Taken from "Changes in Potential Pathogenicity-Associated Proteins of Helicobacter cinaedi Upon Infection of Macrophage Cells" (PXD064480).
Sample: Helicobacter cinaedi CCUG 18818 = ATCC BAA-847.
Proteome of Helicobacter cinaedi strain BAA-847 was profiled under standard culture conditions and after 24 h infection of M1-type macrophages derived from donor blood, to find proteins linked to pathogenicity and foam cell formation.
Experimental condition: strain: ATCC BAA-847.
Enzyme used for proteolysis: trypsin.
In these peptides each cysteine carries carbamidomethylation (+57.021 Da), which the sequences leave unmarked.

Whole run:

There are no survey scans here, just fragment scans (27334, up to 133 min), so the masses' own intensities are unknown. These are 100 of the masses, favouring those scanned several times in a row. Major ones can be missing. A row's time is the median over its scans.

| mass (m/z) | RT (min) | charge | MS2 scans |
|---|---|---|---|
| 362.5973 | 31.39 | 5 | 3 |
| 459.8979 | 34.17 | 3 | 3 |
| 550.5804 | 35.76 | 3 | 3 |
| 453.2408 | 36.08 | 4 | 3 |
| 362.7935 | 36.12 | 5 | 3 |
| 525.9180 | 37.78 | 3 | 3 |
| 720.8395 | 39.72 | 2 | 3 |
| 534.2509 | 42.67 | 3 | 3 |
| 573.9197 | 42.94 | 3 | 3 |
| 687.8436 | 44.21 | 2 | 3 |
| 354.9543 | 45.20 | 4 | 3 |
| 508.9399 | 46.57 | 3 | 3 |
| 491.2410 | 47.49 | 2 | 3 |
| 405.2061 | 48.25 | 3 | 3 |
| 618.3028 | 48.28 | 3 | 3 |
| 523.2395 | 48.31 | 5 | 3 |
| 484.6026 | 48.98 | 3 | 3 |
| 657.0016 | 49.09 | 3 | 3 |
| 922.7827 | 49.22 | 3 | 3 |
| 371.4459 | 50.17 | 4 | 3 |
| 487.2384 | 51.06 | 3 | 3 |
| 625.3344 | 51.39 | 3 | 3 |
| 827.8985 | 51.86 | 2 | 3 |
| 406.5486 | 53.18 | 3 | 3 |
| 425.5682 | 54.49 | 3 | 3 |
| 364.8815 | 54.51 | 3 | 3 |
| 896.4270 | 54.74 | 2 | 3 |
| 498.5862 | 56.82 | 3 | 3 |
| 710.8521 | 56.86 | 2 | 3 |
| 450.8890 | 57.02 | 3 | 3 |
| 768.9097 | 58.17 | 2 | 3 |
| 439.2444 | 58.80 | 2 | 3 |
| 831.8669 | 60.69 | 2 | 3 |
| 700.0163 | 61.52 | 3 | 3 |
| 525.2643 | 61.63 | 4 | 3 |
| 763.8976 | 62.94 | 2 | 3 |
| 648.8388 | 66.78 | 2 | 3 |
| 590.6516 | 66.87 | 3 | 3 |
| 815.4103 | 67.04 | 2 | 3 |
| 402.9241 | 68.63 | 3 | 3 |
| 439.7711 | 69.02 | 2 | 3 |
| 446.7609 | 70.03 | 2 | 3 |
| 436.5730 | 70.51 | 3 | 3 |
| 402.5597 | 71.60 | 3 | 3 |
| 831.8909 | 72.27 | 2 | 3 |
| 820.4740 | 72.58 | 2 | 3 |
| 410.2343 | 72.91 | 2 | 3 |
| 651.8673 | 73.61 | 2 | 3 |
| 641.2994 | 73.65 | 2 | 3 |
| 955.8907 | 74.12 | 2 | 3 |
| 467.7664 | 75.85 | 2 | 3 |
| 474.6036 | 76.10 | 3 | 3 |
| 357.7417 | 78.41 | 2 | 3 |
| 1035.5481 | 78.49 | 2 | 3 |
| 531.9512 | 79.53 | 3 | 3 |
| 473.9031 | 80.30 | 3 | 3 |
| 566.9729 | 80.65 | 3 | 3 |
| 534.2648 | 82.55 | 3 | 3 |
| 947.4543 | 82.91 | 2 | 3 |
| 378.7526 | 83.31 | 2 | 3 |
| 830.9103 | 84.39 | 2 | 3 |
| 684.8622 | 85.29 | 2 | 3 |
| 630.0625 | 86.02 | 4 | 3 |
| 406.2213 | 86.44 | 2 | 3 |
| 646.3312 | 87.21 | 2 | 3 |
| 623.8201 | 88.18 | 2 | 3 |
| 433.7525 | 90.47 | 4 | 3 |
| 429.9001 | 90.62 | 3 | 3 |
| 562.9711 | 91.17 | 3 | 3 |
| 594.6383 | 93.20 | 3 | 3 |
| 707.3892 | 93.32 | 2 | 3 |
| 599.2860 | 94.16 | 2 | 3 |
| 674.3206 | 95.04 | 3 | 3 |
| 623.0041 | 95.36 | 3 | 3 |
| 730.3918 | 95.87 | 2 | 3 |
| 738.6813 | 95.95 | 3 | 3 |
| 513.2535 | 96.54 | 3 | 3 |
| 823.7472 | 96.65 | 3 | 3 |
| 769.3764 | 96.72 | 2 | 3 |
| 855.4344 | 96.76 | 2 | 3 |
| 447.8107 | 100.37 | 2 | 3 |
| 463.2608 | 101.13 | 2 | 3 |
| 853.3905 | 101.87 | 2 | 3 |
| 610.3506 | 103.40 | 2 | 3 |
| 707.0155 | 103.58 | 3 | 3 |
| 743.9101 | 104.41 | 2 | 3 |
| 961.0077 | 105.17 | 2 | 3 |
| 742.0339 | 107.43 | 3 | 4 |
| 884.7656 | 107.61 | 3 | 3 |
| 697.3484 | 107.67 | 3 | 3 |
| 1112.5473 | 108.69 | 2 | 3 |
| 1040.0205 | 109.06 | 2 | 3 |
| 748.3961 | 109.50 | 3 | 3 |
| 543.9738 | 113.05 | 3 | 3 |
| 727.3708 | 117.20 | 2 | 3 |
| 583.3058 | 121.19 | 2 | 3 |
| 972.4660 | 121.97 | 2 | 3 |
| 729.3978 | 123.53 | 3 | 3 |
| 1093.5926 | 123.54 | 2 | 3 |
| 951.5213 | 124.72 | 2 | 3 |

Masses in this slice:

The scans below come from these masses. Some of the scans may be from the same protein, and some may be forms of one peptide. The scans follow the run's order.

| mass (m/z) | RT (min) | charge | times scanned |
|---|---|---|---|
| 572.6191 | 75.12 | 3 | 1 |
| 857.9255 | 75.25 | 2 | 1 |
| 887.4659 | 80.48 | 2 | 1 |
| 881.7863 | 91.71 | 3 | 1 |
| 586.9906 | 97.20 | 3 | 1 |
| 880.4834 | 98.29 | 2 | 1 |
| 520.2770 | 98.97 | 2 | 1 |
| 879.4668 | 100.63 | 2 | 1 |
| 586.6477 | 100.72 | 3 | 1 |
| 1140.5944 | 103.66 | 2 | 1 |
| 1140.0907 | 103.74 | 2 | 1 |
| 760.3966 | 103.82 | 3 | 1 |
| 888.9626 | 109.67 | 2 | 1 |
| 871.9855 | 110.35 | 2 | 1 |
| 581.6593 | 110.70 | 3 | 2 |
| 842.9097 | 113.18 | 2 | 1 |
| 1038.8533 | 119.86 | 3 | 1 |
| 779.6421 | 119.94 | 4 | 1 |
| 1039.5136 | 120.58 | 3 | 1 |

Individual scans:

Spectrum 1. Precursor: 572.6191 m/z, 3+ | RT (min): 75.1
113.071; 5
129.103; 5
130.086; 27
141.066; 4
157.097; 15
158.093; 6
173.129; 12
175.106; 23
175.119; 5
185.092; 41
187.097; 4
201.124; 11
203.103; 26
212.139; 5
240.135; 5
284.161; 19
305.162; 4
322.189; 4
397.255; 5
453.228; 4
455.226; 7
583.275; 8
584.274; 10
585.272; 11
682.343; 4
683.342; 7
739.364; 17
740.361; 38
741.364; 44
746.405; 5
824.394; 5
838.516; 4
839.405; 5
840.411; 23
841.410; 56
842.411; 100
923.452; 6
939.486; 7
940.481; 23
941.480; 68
Peptide matches:
#1 NAESQSMEASLAVLHK at M+1, probability 60%
#2 another sequence or form, probability 40%
Interpreted peaks:
397.26 y3
838.52 y8
129.10 y1-H2O
130.09 y1-NH3
158.09 a2

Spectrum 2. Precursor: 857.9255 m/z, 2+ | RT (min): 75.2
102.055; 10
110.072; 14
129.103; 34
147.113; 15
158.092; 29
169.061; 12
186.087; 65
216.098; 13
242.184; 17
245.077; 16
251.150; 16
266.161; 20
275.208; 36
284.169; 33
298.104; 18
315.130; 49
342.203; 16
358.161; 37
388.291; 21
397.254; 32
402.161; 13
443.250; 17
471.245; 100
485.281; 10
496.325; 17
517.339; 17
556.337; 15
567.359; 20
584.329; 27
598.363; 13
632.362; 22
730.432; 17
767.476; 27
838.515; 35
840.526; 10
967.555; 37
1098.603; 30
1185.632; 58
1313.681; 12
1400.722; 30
Peptide matches:
#1 NAESQSMEASLAVLHK, probability 99%
Interpreted peaks:
147.11 y1
284.17 y2
397.25 y3
496.33 y4
567.36 y5
767.48 y7
838.52 y8
967.56 y9
1098.60 y10
1185.63 y11
1313.68 y12
1400.72 y13
186.09 b2
315.13 b3
402.16 b4
129.10 y1-H2O
266.16 y2-H2O
169.06 b2-NH3
298.10 b3-NH3
158.09 a2
216.10 int SQ
251.15 int LH
102.06 imm(E)
110.07 imm(H)

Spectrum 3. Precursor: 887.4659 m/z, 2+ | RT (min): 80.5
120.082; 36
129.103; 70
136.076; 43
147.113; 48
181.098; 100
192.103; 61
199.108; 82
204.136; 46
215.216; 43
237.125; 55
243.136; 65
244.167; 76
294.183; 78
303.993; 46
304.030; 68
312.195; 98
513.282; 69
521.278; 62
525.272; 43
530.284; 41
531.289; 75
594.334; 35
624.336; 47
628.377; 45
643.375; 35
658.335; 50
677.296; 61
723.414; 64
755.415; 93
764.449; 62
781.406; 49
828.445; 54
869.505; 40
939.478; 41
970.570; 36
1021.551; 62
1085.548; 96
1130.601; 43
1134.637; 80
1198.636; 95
Peptide matches:
#1 YTPTIIEQGIHGM[Oxidation]IGK, probability 99%
Interpreted peaks:
147.11 y1
204.14 y2
521.28 y5
658.34 y6
828.45 y8
1085.55 y10
1198.64 y11
755.42 y14++
129.10 y1-H2O
764.45 y8-CH4SO
939.48 y9-NH3
1021.55 y10-CH4SO
1134.64 y11-CH4SO
723.41 y14-CH4SO++
237.13 a2
294.18 int PTI-H2O
312.20 int PTI
136.08 imm(Y)

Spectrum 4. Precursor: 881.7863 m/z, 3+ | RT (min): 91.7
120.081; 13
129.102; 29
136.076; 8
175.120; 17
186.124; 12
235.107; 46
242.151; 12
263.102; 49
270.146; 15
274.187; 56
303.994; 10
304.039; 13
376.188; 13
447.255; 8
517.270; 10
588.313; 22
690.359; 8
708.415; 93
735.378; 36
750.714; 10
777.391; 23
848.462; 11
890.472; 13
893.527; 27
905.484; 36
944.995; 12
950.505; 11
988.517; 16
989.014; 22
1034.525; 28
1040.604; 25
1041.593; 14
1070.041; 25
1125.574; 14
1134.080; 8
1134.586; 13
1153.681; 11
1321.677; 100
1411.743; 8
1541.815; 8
Peptide matches:
#1 DFIQYSGYKEEEIFGKPHSIVR at M+1, probability 90%
Interpreted peaks:
175.12 y1
274.19 y2
708.42 y6
893.53 y8
1040.60 y9
1153.68 y10
1411.74 y12
945.00 y16++
988.52 y17++
1070.04 y18++
1134.08 y19++
263.10 b2
376.19 b3
1125.57 y19-NH3++
235.11 a2
186.12 int GK
242.15 int IQ
120.08 imm(F)
136.08 imm(Y)
989.01 y17++ M+1
1134.59 y19++ M+1

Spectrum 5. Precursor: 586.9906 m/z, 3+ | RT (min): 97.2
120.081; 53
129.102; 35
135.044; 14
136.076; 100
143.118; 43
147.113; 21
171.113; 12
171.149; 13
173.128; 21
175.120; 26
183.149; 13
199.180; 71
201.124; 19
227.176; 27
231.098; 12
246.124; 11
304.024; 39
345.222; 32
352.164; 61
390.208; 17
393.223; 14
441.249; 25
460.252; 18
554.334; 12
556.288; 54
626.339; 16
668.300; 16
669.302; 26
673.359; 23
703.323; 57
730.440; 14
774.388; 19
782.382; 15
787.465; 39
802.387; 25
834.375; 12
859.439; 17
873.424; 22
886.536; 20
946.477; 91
Peptide matches:
#1 HGVVYM[Oxidation]VAVGGAAALISK, probability 90%
Interpreted peaks:
147.11 y1
730.44 y8
787.47 y9
886.54 y10
393.22 b4
556.29 b5
703.32 b6
352.16 b6++
802.39 b7
873.42 b8
129.10 y1-H2O
136.08 imm(Y)

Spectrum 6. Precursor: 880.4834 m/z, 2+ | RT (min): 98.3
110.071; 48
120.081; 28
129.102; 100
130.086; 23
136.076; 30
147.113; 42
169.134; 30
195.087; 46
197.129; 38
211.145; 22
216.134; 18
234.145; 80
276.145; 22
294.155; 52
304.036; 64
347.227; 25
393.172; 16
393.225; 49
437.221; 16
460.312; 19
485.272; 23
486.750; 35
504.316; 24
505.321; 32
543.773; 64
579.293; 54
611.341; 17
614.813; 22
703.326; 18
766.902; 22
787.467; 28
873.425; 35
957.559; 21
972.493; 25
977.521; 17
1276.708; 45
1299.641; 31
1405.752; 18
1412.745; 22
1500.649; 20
Peptide matches:
#1 HGVVYM[Oxidation]VAVGGAAALISK at M+1, probability 99%
Interpreted peaks:
147.11 y1
234.15 y2
347.23 y3
460.31 y4
787.47 y9
957.56 y11
195.09 b2
294.16 b3
393.23 b4
703.33 b6
873.43 b8
972.49 b9
486.75 b9++
543.77 b11++
579.29 b12++
614.81 b13++
1299.64 b14
1412.75 b15
129.10 y1-H2O
130.09 y1-NH3
216.13 y2-H2O
276.15 b3-H2O
110.07 imm(H)
136.08 imm(Y)

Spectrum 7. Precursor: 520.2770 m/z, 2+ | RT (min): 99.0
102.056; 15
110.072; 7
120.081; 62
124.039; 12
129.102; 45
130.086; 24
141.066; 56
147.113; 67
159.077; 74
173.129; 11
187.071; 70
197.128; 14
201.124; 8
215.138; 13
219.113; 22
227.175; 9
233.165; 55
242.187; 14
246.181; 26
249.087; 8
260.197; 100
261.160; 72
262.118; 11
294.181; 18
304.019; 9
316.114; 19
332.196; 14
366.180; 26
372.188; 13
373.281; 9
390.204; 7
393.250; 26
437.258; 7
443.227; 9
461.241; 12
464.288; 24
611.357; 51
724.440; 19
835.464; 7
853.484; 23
Peptide matches:
#1 GEEIFAFVK, probability 99%
Interpreted peaks:
147.11 y1
246.18 y2
393.25 y3
464.29 y4
611.36 y5
724.44 y6
853.48 y7
187.07 b2
316.11 b3
129.10 y1-H2O
130.09 y1-NH3
835.46 y7-H2O
159.08 a2
219.11 int FA
233.17 int IF-CO
261.16 int IF
332.20 int IFA
366.18 int FAF
390.20 int EIF
461.24 int EIFA
102.06 imm(E)
120.08 imm(F)

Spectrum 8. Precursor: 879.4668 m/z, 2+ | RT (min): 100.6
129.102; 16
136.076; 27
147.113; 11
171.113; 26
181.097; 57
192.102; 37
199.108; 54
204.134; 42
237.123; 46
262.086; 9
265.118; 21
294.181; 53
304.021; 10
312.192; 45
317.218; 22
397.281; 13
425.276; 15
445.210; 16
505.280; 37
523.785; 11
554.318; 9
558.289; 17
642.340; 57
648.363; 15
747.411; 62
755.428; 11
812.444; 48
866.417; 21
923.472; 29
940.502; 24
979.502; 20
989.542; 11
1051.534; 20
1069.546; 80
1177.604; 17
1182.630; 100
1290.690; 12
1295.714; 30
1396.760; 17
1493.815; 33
Relative to scan 3, the neutral mass is about 16.00 Da lighter. Recurring here: scan 3's y1 and y2. Moved by the same mass: that scan's y5 to 505.28, y6 to 642.34, y8 to 812.44, y10 to 1069.55, y11 to 1182.63.
Peptide matches:
#1 YTPTIIEQGIHGMIGK, probability 99%
Interpreted peaks:
147.11 y1
204.13 y2
317.22 y3
505.28 y5
642.34 y6
755.43 y7
812.44 y8
940.50 y9
1069.55 y10
1182.63 y11
1295.71 y12
648.36 y12++
1396.76 y13
1493.82 y14
747.41 y14++
265.12 b2
129.10 y1-H2O
923.47 y9-NH3
1051.53 y10-H2O
445.21 b4-H2O
558.29 b5-H2O
237.12 a2
171.11 int GI
181.10 int TP-H2O
199.11 int TP
294.18 int PTI-H2O
312.19 int PTI
425.28 int PTII
554.32 int PTIIE
136.08 imm(Y)

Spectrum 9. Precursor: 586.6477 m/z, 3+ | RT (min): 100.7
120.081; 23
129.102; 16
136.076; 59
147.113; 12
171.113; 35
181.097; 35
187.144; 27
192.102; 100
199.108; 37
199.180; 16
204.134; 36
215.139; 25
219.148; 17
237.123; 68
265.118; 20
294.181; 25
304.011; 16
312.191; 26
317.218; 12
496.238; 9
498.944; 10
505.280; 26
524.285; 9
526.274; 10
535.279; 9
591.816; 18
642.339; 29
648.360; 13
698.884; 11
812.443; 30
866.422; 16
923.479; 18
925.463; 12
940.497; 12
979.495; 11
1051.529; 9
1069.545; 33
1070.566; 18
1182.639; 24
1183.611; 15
Same neutral mass as scan 8, in a different charge state and at about the same time. The peaks in common include that scan's y3, y5, y6, y8, y9, y10, y11 and y12++.
Peptide matches:
#1 YTPTIIEQGIHGMIGK, probability 99%
Interpreted peaks:
147.11 y1
204.13 y2
317.22 y3
505.28 y5
642.34 y6
812.44 y8
940.50 y9
1069.55 y10
535.28 y10++
1182.64 y11
591.82 y11++
648.36 y12++
698.88 y13++
265.12 b2
129.10 y1-H2O
923.48 y9-NH3
1051.53 y10-H2O
526.27 y10-H2O++
237.12 a2
171.11 int GI
181.10 int TP-H2O
187.14 int TI-CO
199.11 int TP
215.14 int TI
294.18 int PTI-H2O
312.19 int PTI
136.08 imm(Y)

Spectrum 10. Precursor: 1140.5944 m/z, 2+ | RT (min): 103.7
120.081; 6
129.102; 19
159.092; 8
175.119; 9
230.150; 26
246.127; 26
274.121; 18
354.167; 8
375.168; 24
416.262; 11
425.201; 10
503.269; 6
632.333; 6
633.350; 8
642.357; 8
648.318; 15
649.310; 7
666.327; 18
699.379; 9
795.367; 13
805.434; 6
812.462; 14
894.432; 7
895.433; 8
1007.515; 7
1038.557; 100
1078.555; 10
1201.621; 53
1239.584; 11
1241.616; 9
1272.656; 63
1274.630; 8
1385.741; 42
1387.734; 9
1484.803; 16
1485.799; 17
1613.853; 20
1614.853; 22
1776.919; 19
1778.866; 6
Peptide matches:
#1 CITKYEVLAYPELGPEAVAR at M+1, probability 99%
Interpreted peaks:
175.12 y1
416.26 y4
642.36 y6
699.38 y7
812.46 y8
1038.56 y10
1201.62 y11
1272.66 y12
1385.74 y13
1484.80 y14
1613.85 y15
1776.92 y16
274.12 b2
375.17 b3
503.27 b4
666.33 b5
795.37 b6
894.43 b7
1007.52 b8
1078.56 b9
1241.62 b10
648.32 b5-H2O
649.31 b5-NH3
246.13 a2
230.15 int TK
895.43 b7 M+1
1485.80 y14 M+1
1614.85 y15 M+1

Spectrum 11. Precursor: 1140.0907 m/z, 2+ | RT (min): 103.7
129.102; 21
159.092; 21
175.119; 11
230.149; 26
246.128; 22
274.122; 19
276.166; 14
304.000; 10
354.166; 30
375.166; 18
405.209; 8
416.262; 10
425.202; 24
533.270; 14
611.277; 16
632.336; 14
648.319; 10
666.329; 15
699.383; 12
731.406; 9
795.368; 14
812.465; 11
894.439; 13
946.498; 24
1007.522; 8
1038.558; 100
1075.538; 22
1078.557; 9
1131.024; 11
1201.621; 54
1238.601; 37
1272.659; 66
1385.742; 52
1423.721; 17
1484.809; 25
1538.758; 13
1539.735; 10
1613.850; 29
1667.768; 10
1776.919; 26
Peptide matches:
#1 CITKYEVLAYPELGPEAVAR, probability 99%
Interpreted peaks:
175.12 y1
416.26 y4
699.38 y7
812.47 y8
1038.56 y10
1201.62 y11
1272.66 y12
1385.74 y13
1484.81 y14
1613.85 y15
1776.92 y16
274.12 b2
375.17 b3
666.33 b5
795.37 b6
894.44 b7
1007.52 b8
1078.56 b9
648.32 b5-H2O
246.13 a2
230.15 int TK

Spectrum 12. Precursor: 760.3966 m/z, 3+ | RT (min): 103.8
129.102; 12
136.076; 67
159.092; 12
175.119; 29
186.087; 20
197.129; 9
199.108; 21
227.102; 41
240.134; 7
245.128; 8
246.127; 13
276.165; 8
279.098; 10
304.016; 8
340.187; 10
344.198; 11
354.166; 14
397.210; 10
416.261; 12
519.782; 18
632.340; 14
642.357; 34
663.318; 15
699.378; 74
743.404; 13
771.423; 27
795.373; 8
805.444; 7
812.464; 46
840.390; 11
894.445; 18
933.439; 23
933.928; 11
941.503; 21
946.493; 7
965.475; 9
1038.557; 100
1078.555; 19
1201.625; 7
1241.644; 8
Same neutral mass as scan 11, in a different charge state and at about the same time. The peaks in common include that scan's b7, b9, y1, y4, y7, y8, y10 and y11.
Peptide matches:
#1 CITKYEVLAYPELGPEAVAR, probability 98%
Interpreted peaks:
175.12 y1
416.26 y4
642.36 y6
699.38 y7
812.46 y8
941.50 y9
1038.56 y10
519.78 y10++
1201.63 y11
795.37 b6
894.45 b7
1078.56 b9
246.13 a2
199.11 int PE-CO
227.10 int PE
340.19 int PEL
397.21 int PELG
136.08 imm(Y)

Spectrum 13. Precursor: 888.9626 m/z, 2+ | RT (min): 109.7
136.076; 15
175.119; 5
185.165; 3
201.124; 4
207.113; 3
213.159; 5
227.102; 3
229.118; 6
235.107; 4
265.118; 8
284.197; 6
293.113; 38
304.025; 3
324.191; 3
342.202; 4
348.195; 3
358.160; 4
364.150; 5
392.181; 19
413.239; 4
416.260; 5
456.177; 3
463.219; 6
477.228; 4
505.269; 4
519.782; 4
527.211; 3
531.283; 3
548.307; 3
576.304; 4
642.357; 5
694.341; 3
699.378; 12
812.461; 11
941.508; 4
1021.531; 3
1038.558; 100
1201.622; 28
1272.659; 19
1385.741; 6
Relative to scan 11, this peptide measures about 502.26 Da lighter. Recurring here: that scan's y1, y4, y7, y8, y10, y11, y12 and y13. Shifted by that mass: that scan's b6 to 293.11 (b2 here), b7 to 392.18 (b3 here), b8 to 505.27 (b4 here), b9 to 576.30 (b5 here).
Peptide matches:
#1 YEVLAYPELGPEAVAR, probability 99%
Interpreted peaks:
175.12 y1
416.26 y4
642.36 y6
699.38 y7
812.46 y8
941.51 y9
1038.56 y10
519.78 y10++
1201.62 y11
1272.66 y12
1385.74 y13
293.11 b2
392.18 b3
505.27 b4
576.30 b5
1021.53 y10-NH3
265.12 a2
548.31 a5
185.17 int VL-CO
201.12 int EV-CO
207.11 int AY-CO
213.16 int VL
227.10 int PE
229.12 int EV
235.11 int AY
284.20 int VLA
324.19 int EVL-H2O
342.20 int EVL
348.20 int LAY
413.24 int EVLA
136.08 imm(Y)

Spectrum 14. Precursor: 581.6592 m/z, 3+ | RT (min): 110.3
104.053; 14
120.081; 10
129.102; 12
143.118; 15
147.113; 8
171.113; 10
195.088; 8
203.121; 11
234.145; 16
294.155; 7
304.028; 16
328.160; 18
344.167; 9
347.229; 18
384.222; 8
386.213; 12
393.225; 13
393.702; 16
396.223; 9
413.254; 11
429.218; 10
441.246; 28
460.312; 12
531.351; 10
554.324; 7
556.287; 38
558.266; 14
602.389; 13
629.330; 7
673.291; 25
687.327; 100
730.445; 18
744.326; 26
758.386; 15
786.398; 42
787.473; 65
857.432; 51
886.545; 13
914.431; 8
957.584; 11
Against scan 5, this peptide measures about 15.99 Da lighter. Recurring here: that scan's b4, b5, y1, y8, y9 and y10. Shifted by that mass, divided by the ion's charge: that scan's b6 to 687.33, b6++ to 344.17, b7 to 786.40, b8 to 857.43.
Peptide matches:
#1 HGVVYMVAVGGAAALISK, probability 99%
Interpreted peaks:
147.11 y1
234.15 y2
347.23 y3
460.31 y4
531.35 y5
602.39 y6
730.45 y8
787.47 y9
886.55 y10
957.58 y11
195.09 b2
294.16 b3
393.23 b4
556.29 b5
687.33 b6
344.17 b6++
786.40 b7
393.70 b7++
857.43 b8
429.22 b8++
129.10 y1-H2O
143.12 int VA-CO
171.11 int VA
104.05 imm(M)

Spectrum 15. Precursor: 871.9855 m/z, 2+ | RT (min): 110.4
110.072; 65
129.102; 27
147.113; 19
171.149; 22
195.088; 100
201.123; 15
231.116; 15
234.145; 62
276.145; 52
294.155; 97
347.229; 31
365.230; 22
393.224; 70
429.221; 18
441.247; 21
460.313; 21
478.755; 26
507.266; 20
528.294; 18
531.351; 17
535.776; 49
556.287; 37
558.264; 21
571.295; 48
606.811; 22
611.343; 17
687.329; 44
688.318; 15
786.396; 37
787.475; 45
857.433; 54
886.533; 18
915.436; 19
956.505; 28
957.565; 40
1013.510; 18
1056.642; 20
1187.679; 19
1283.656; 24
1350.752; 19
The same neutral mass as scan 14, at another charge and at about the same time. The peaks in common include that scan's b8, y1, y2, y3, y4, y5, y10 and y11.
Peptide matches:
#1 HGVVYMVAVGGAAALISK, probability 99%
Interpreted peaks:
147.11 y1
234.15 y2
347.23 y3
460.31 y4
531.35 y5
886.53 y10
957.57 y11
1056.64 y12
1187.68 y13
1350.75 y14
195.09 b2
294.16 b3
393.22 b4
556.29 b5
687.33 b6
786.40 b7
857.43 b8
956.51 b9
478.76 b9++
507.27 b10++
535.78 b11++
571.30 b12++
606.81 b13++
1283.66 b14
129.10 y1-H2O
276.15 b3-H2O
365.23 a4
528.29 a5
201.12 int IS
231.12 int MV
110.07 imm(H)

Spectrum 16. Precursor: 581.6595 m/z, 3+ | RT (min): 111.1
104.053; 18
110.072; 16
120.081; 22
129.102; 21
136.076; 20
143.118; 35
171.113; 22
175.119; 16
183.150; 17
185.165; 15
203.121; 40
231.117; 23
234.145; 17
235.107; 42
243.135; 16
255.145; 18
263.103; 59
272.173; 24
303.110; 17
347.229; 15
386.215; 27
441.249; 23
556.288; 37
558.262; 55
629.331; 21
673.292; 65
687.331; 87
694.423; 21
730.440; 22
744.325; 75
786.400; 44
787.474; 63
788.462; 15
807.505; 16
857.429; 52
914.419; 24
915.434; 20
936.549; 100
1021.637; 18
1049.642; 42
Same neutral mass as scan 15, at another charge. Shared peaks include scan 15's b5, b6, b7, b8, y2 and y3.
Peptide matches:
#1 HGVVYMVAVGGAAALISK, probability 90%
Interpreted peaks:
234.15 y2
347.23 y3
730.44 y8
787.47 y9
556.29 b5
687.33 b6
786.40 b7
857.43 b8
129.10 y1-H2O
104.05 imm(M)
110.07 imm(H)
136.08 imm(Y)

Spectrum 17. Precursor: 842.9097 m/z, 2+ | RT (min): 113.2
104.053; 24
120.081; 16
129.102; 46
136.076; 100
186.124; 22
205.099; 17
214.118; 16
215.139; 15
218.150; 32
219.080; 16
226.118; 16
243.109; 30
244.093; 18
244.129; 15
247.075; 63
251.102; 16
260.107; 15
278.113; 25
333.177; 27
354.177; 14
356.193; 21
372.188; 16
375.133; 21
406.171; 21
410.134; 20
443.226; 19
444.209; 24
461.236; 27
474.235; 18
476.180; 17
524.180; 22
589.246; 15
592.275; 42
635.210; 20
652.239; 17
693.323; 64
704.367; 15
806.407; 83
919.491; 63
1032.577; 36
Peptide matches:
#1 MDYNQLILTMQDKA at M+1, probability 99%
Interpreted peaks:
218.15 y2
333.18 y3
461.24 y4
592.28 y5
693.32 y6
806.41 y7
919.49 y8
1032.58 y9
247.08 b2
410.13 b3
524.18 b4
652.24 b5
443.23 y4-H2O
444.21 y4-NH3
635.21 b5-NH3
219.08 a2
215.14 int LT
243.11 int NQ
244.09 int QD
244.13 int DK
260.11 int MQ
278.11 int YN
356.19 int NQL
372.19 int QDK
375.13 int MQD
406.17 int YNQ
474.24 int LTMQ
476.18 int TMQD
104.05 imm(M)
136.08 imm(Y)

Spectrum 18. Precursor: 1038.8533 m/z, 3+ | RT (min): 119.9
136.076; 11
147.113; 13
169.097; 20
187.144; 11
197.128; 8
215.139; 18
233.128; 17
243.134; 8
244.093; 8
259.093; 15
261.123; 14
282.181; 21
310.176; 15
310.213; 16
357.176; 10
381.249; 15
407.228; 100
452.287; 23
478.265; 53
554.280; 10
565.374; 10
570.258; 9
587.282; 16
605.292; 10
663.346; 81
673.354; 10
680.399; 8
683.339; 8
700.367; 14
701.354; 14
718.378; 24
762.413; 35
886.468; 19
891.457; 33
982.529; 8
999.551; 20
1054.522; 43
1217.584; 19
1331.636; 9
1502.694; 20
Peptide matches:
#1 LTIENFPAIVAIDSQGNNYYEVGQAPYK, probability 99%
Interpreted peaks:
147.11 y1
310.18 y2
407.23 y3
478.27 y4
663.35 y6
762.41 y7
891.46 y8
1054.52 y9
1217.58 y10
1331.64 y11
1502.69 y13
215.14 b2
718.38 b6
886.47 b8
999.55 b9
197.13 b2-H2O
310.21 b3-H2O
554.28 b5-NH3
700.37 b6-H2O
701.35 b6-NH3
982.53 b9-NH3
187.14 a2
169.10 int PA
233.13 int PY-CO
243.13 int IE
244.09 int EN
261.12 int PY
282.18 int PAI
357.18 int IEN
381.25 int PAIV
452.29 int PAIVA
565.37 int PAIVAI
136.08 imm(Y)

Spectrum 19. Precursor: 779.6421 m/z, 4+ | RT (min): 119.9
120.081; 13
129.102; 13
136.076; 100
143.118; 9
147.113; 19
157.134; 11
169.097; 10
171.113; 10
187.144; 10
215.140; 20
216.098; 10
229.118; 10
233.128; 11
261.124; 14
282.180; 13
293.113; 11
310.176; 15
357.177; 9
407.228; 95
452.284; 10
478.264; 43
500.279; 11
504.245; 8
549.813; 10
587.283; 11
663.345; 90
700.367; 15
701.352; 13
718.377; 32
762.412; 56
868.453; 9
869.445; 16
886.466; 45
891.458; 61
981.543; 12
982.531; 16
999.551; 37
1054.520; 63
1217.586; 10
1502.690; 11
Peptide matches:
#1 LTIENFPAIVAIDSQGNNYYEVGQAPYK at M+1, probability 98%
Interpreted peaks:
147.11 y1
310.18 y2
407.23 y3
478.26 y4
663.35 y6
762.41 y7
891.46 y8
1054.52 y9
1217.59 y10
1502.69 y13
215.14 b2
718.38 b6
886.47 b8
999.55 b9
129.10 y1-H2O
700.37 b6-H2O
701.35 b6-NH3
868.45 b8-H2O
869.45 b8-NH3
981.54 b9-H2O
982.53 b9-NH3
187.14 a2
143.12 int VA-CO
169.10 int PA
171.11 int VA
216.10 int SQ
229.12 int ID
233.13 int PY-CO
261.12 int PY
282.18 int PAI
293.11 int YE
357.18 int IEN
452.28 int PAIVA
504.25 int IENF
120.08 imm(F)
136.08 imm(Y)

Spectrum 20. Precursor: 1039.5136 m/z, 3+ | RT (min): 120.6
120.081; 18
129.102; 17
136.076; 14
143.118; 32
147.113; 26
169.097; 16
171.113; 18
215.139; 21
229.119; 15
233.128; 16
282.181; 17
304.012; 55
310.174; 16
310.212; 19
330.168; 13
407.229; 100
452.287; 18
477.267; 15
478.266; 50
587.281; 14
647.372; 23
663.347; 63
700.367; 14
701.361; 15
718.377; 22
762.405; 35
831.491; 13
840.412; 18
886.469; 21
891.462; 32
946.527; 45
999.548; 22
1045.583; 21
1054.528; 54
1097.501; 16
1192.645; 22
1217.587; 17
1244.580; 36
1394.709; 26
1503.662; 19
Peptide matches:
#1 LTIENFPAIVAIDSQGN[Deamidated]NYYEVGQAPYK at M+1, probability 45%
#2 LTIENFPAIVAIDSQGNN[Deamidated]YYEVGQAPYK at M+1, probability 40%
#3 another sequence or form, probability 15%
Interpreted peaks for the leading candidate:
147.11 y1
310.17 y2
407.23 y3
478.27 y4
663.35 y6
762.41 y7
891.46 y8
1054.53 y9
1217.59 y10
1503.66 y13
215.14 b2
718.38 b6
886.47 b8
999.55 b9
129.10 y1-H2O
310.21 b3-H2O
700.37 b6-H2O
143.12 int VA-CO
169.10 int PA
171.11 int VA
229.12 int ID
282.18 int PAI
452.29 int PAIVA
120.08 imm(F)
136.08 imm(Y)

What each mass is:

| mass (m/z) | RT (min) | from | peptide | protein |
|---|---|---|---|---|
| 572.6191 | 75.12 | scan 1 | NAESQSMEASLAVLHK at M+1 (uncertain) | Methyl-accepting chemotaxis protein (A0AAI8QH60), if the peptide is right |
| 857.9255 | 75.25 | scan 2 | NAESQSMEASLAVLHK | Methyl-accepting chemotaxis protein (A0AAI8QH60) |
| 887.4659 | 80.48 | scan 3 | YTPTIIEQGIHGM[Oxidation]IGK | Fumarate hydratase (A0AAI8MM29) |
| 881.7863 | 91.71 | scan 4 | DFIQYSGYKEEEIFGKPHSIVR at M+1 | Methyl-accepting chemotaxis protein (A0AAI8QH60) |
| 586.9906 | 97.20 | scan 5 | HGVVYM[Oxidation]VAVGGAAALISK | Fumarate hydratase (A0AAI8MM29) |
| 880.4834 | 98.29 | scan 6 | HGVVYM[Oxidation]VAVGGAAALISK at M+1 | Fumarate hydratase (A0AAI8MM29) |
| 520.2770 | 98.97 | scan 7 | GEEIFAFVK | Methyl-accepting chemotaxis protein (A0AAI8QH60) |
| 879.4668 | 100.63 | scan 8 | YTPTIIEQGIHGMIGK | Fumarate hydratase (A0AAI8MM29) |
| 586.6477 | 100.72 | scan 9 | YTPTIIEQGIHGMIGK | Fumarate hydratase (A0AAI8MM29) |
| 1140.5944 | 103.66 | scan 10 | CITKYEVLAYPELGPEAVAR at M+1 | Fumarate hydratase (A0AAI8MM29) |
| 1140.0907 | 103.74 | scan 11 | CITKYEVLAYPELGPEAVAR | Fumarate hydratase (A0AAI8MM29) |
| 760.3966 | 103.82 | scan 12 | CITKYEVLAYPELGPEAVAR | Fumarate hydratase (A0AAI8MM29) |
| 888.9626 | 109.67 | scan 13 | YEVLAYPELGPEAVAR | Fumarate hydratase (A0AAI8MM29) |
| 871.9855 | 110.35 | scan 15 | HGVVYMVAVGGAAALISK | Fumarate hydratase (A0AAI8MM29) |
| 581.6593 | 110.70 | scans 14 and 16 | HGVVYMVAVGGAAALISK | Fumarate hydratase (A0AAI8MM29) |
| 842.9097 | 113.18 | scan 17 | MDYNQLILTMQDKA at M+1 | Methyl-accepting chemotaxis protein (A0AAI8QH60) |
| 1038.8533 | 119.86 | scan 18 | LTIENFPAIVAIDSQGNNYYEVGQAPYK | Fumarate hydratase (A0AAI8MM29) |
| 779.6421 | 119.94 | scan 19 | LTIENFPAIVAIDSQGNNYYEVGQAPYK at M+1 | Fumarate hydratase (A0AAI8MM29) |
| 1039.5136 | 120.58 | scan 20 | LTIENFPAIVAIDSQGN[Deamidated]NYYEVGQAPYK at M+1 (uncertain) | Fumarate hydratase (A0AAI8MM29) |

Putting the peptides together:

- Scans 2, 4, 7 and 17: 4 peptides of Methyl-accepting chemotaxis protein (HCBAA847_2155, A0AAI8QH60). These scans cover residues 30-51, 70-78, 130-145 and 152-165 of its 165 residues. Scan 1 may belong here too.
- Scans 3, 5, 6, 8, 9, 10, 11, 12, 13, 14, 15, 16, 18, 19 and 20: 5 peptides of Fumarate hydratase (HCBAA847_0870, A0AAI8MM29). These scans cover residues 89-104 and 118-183 of its 185 residues.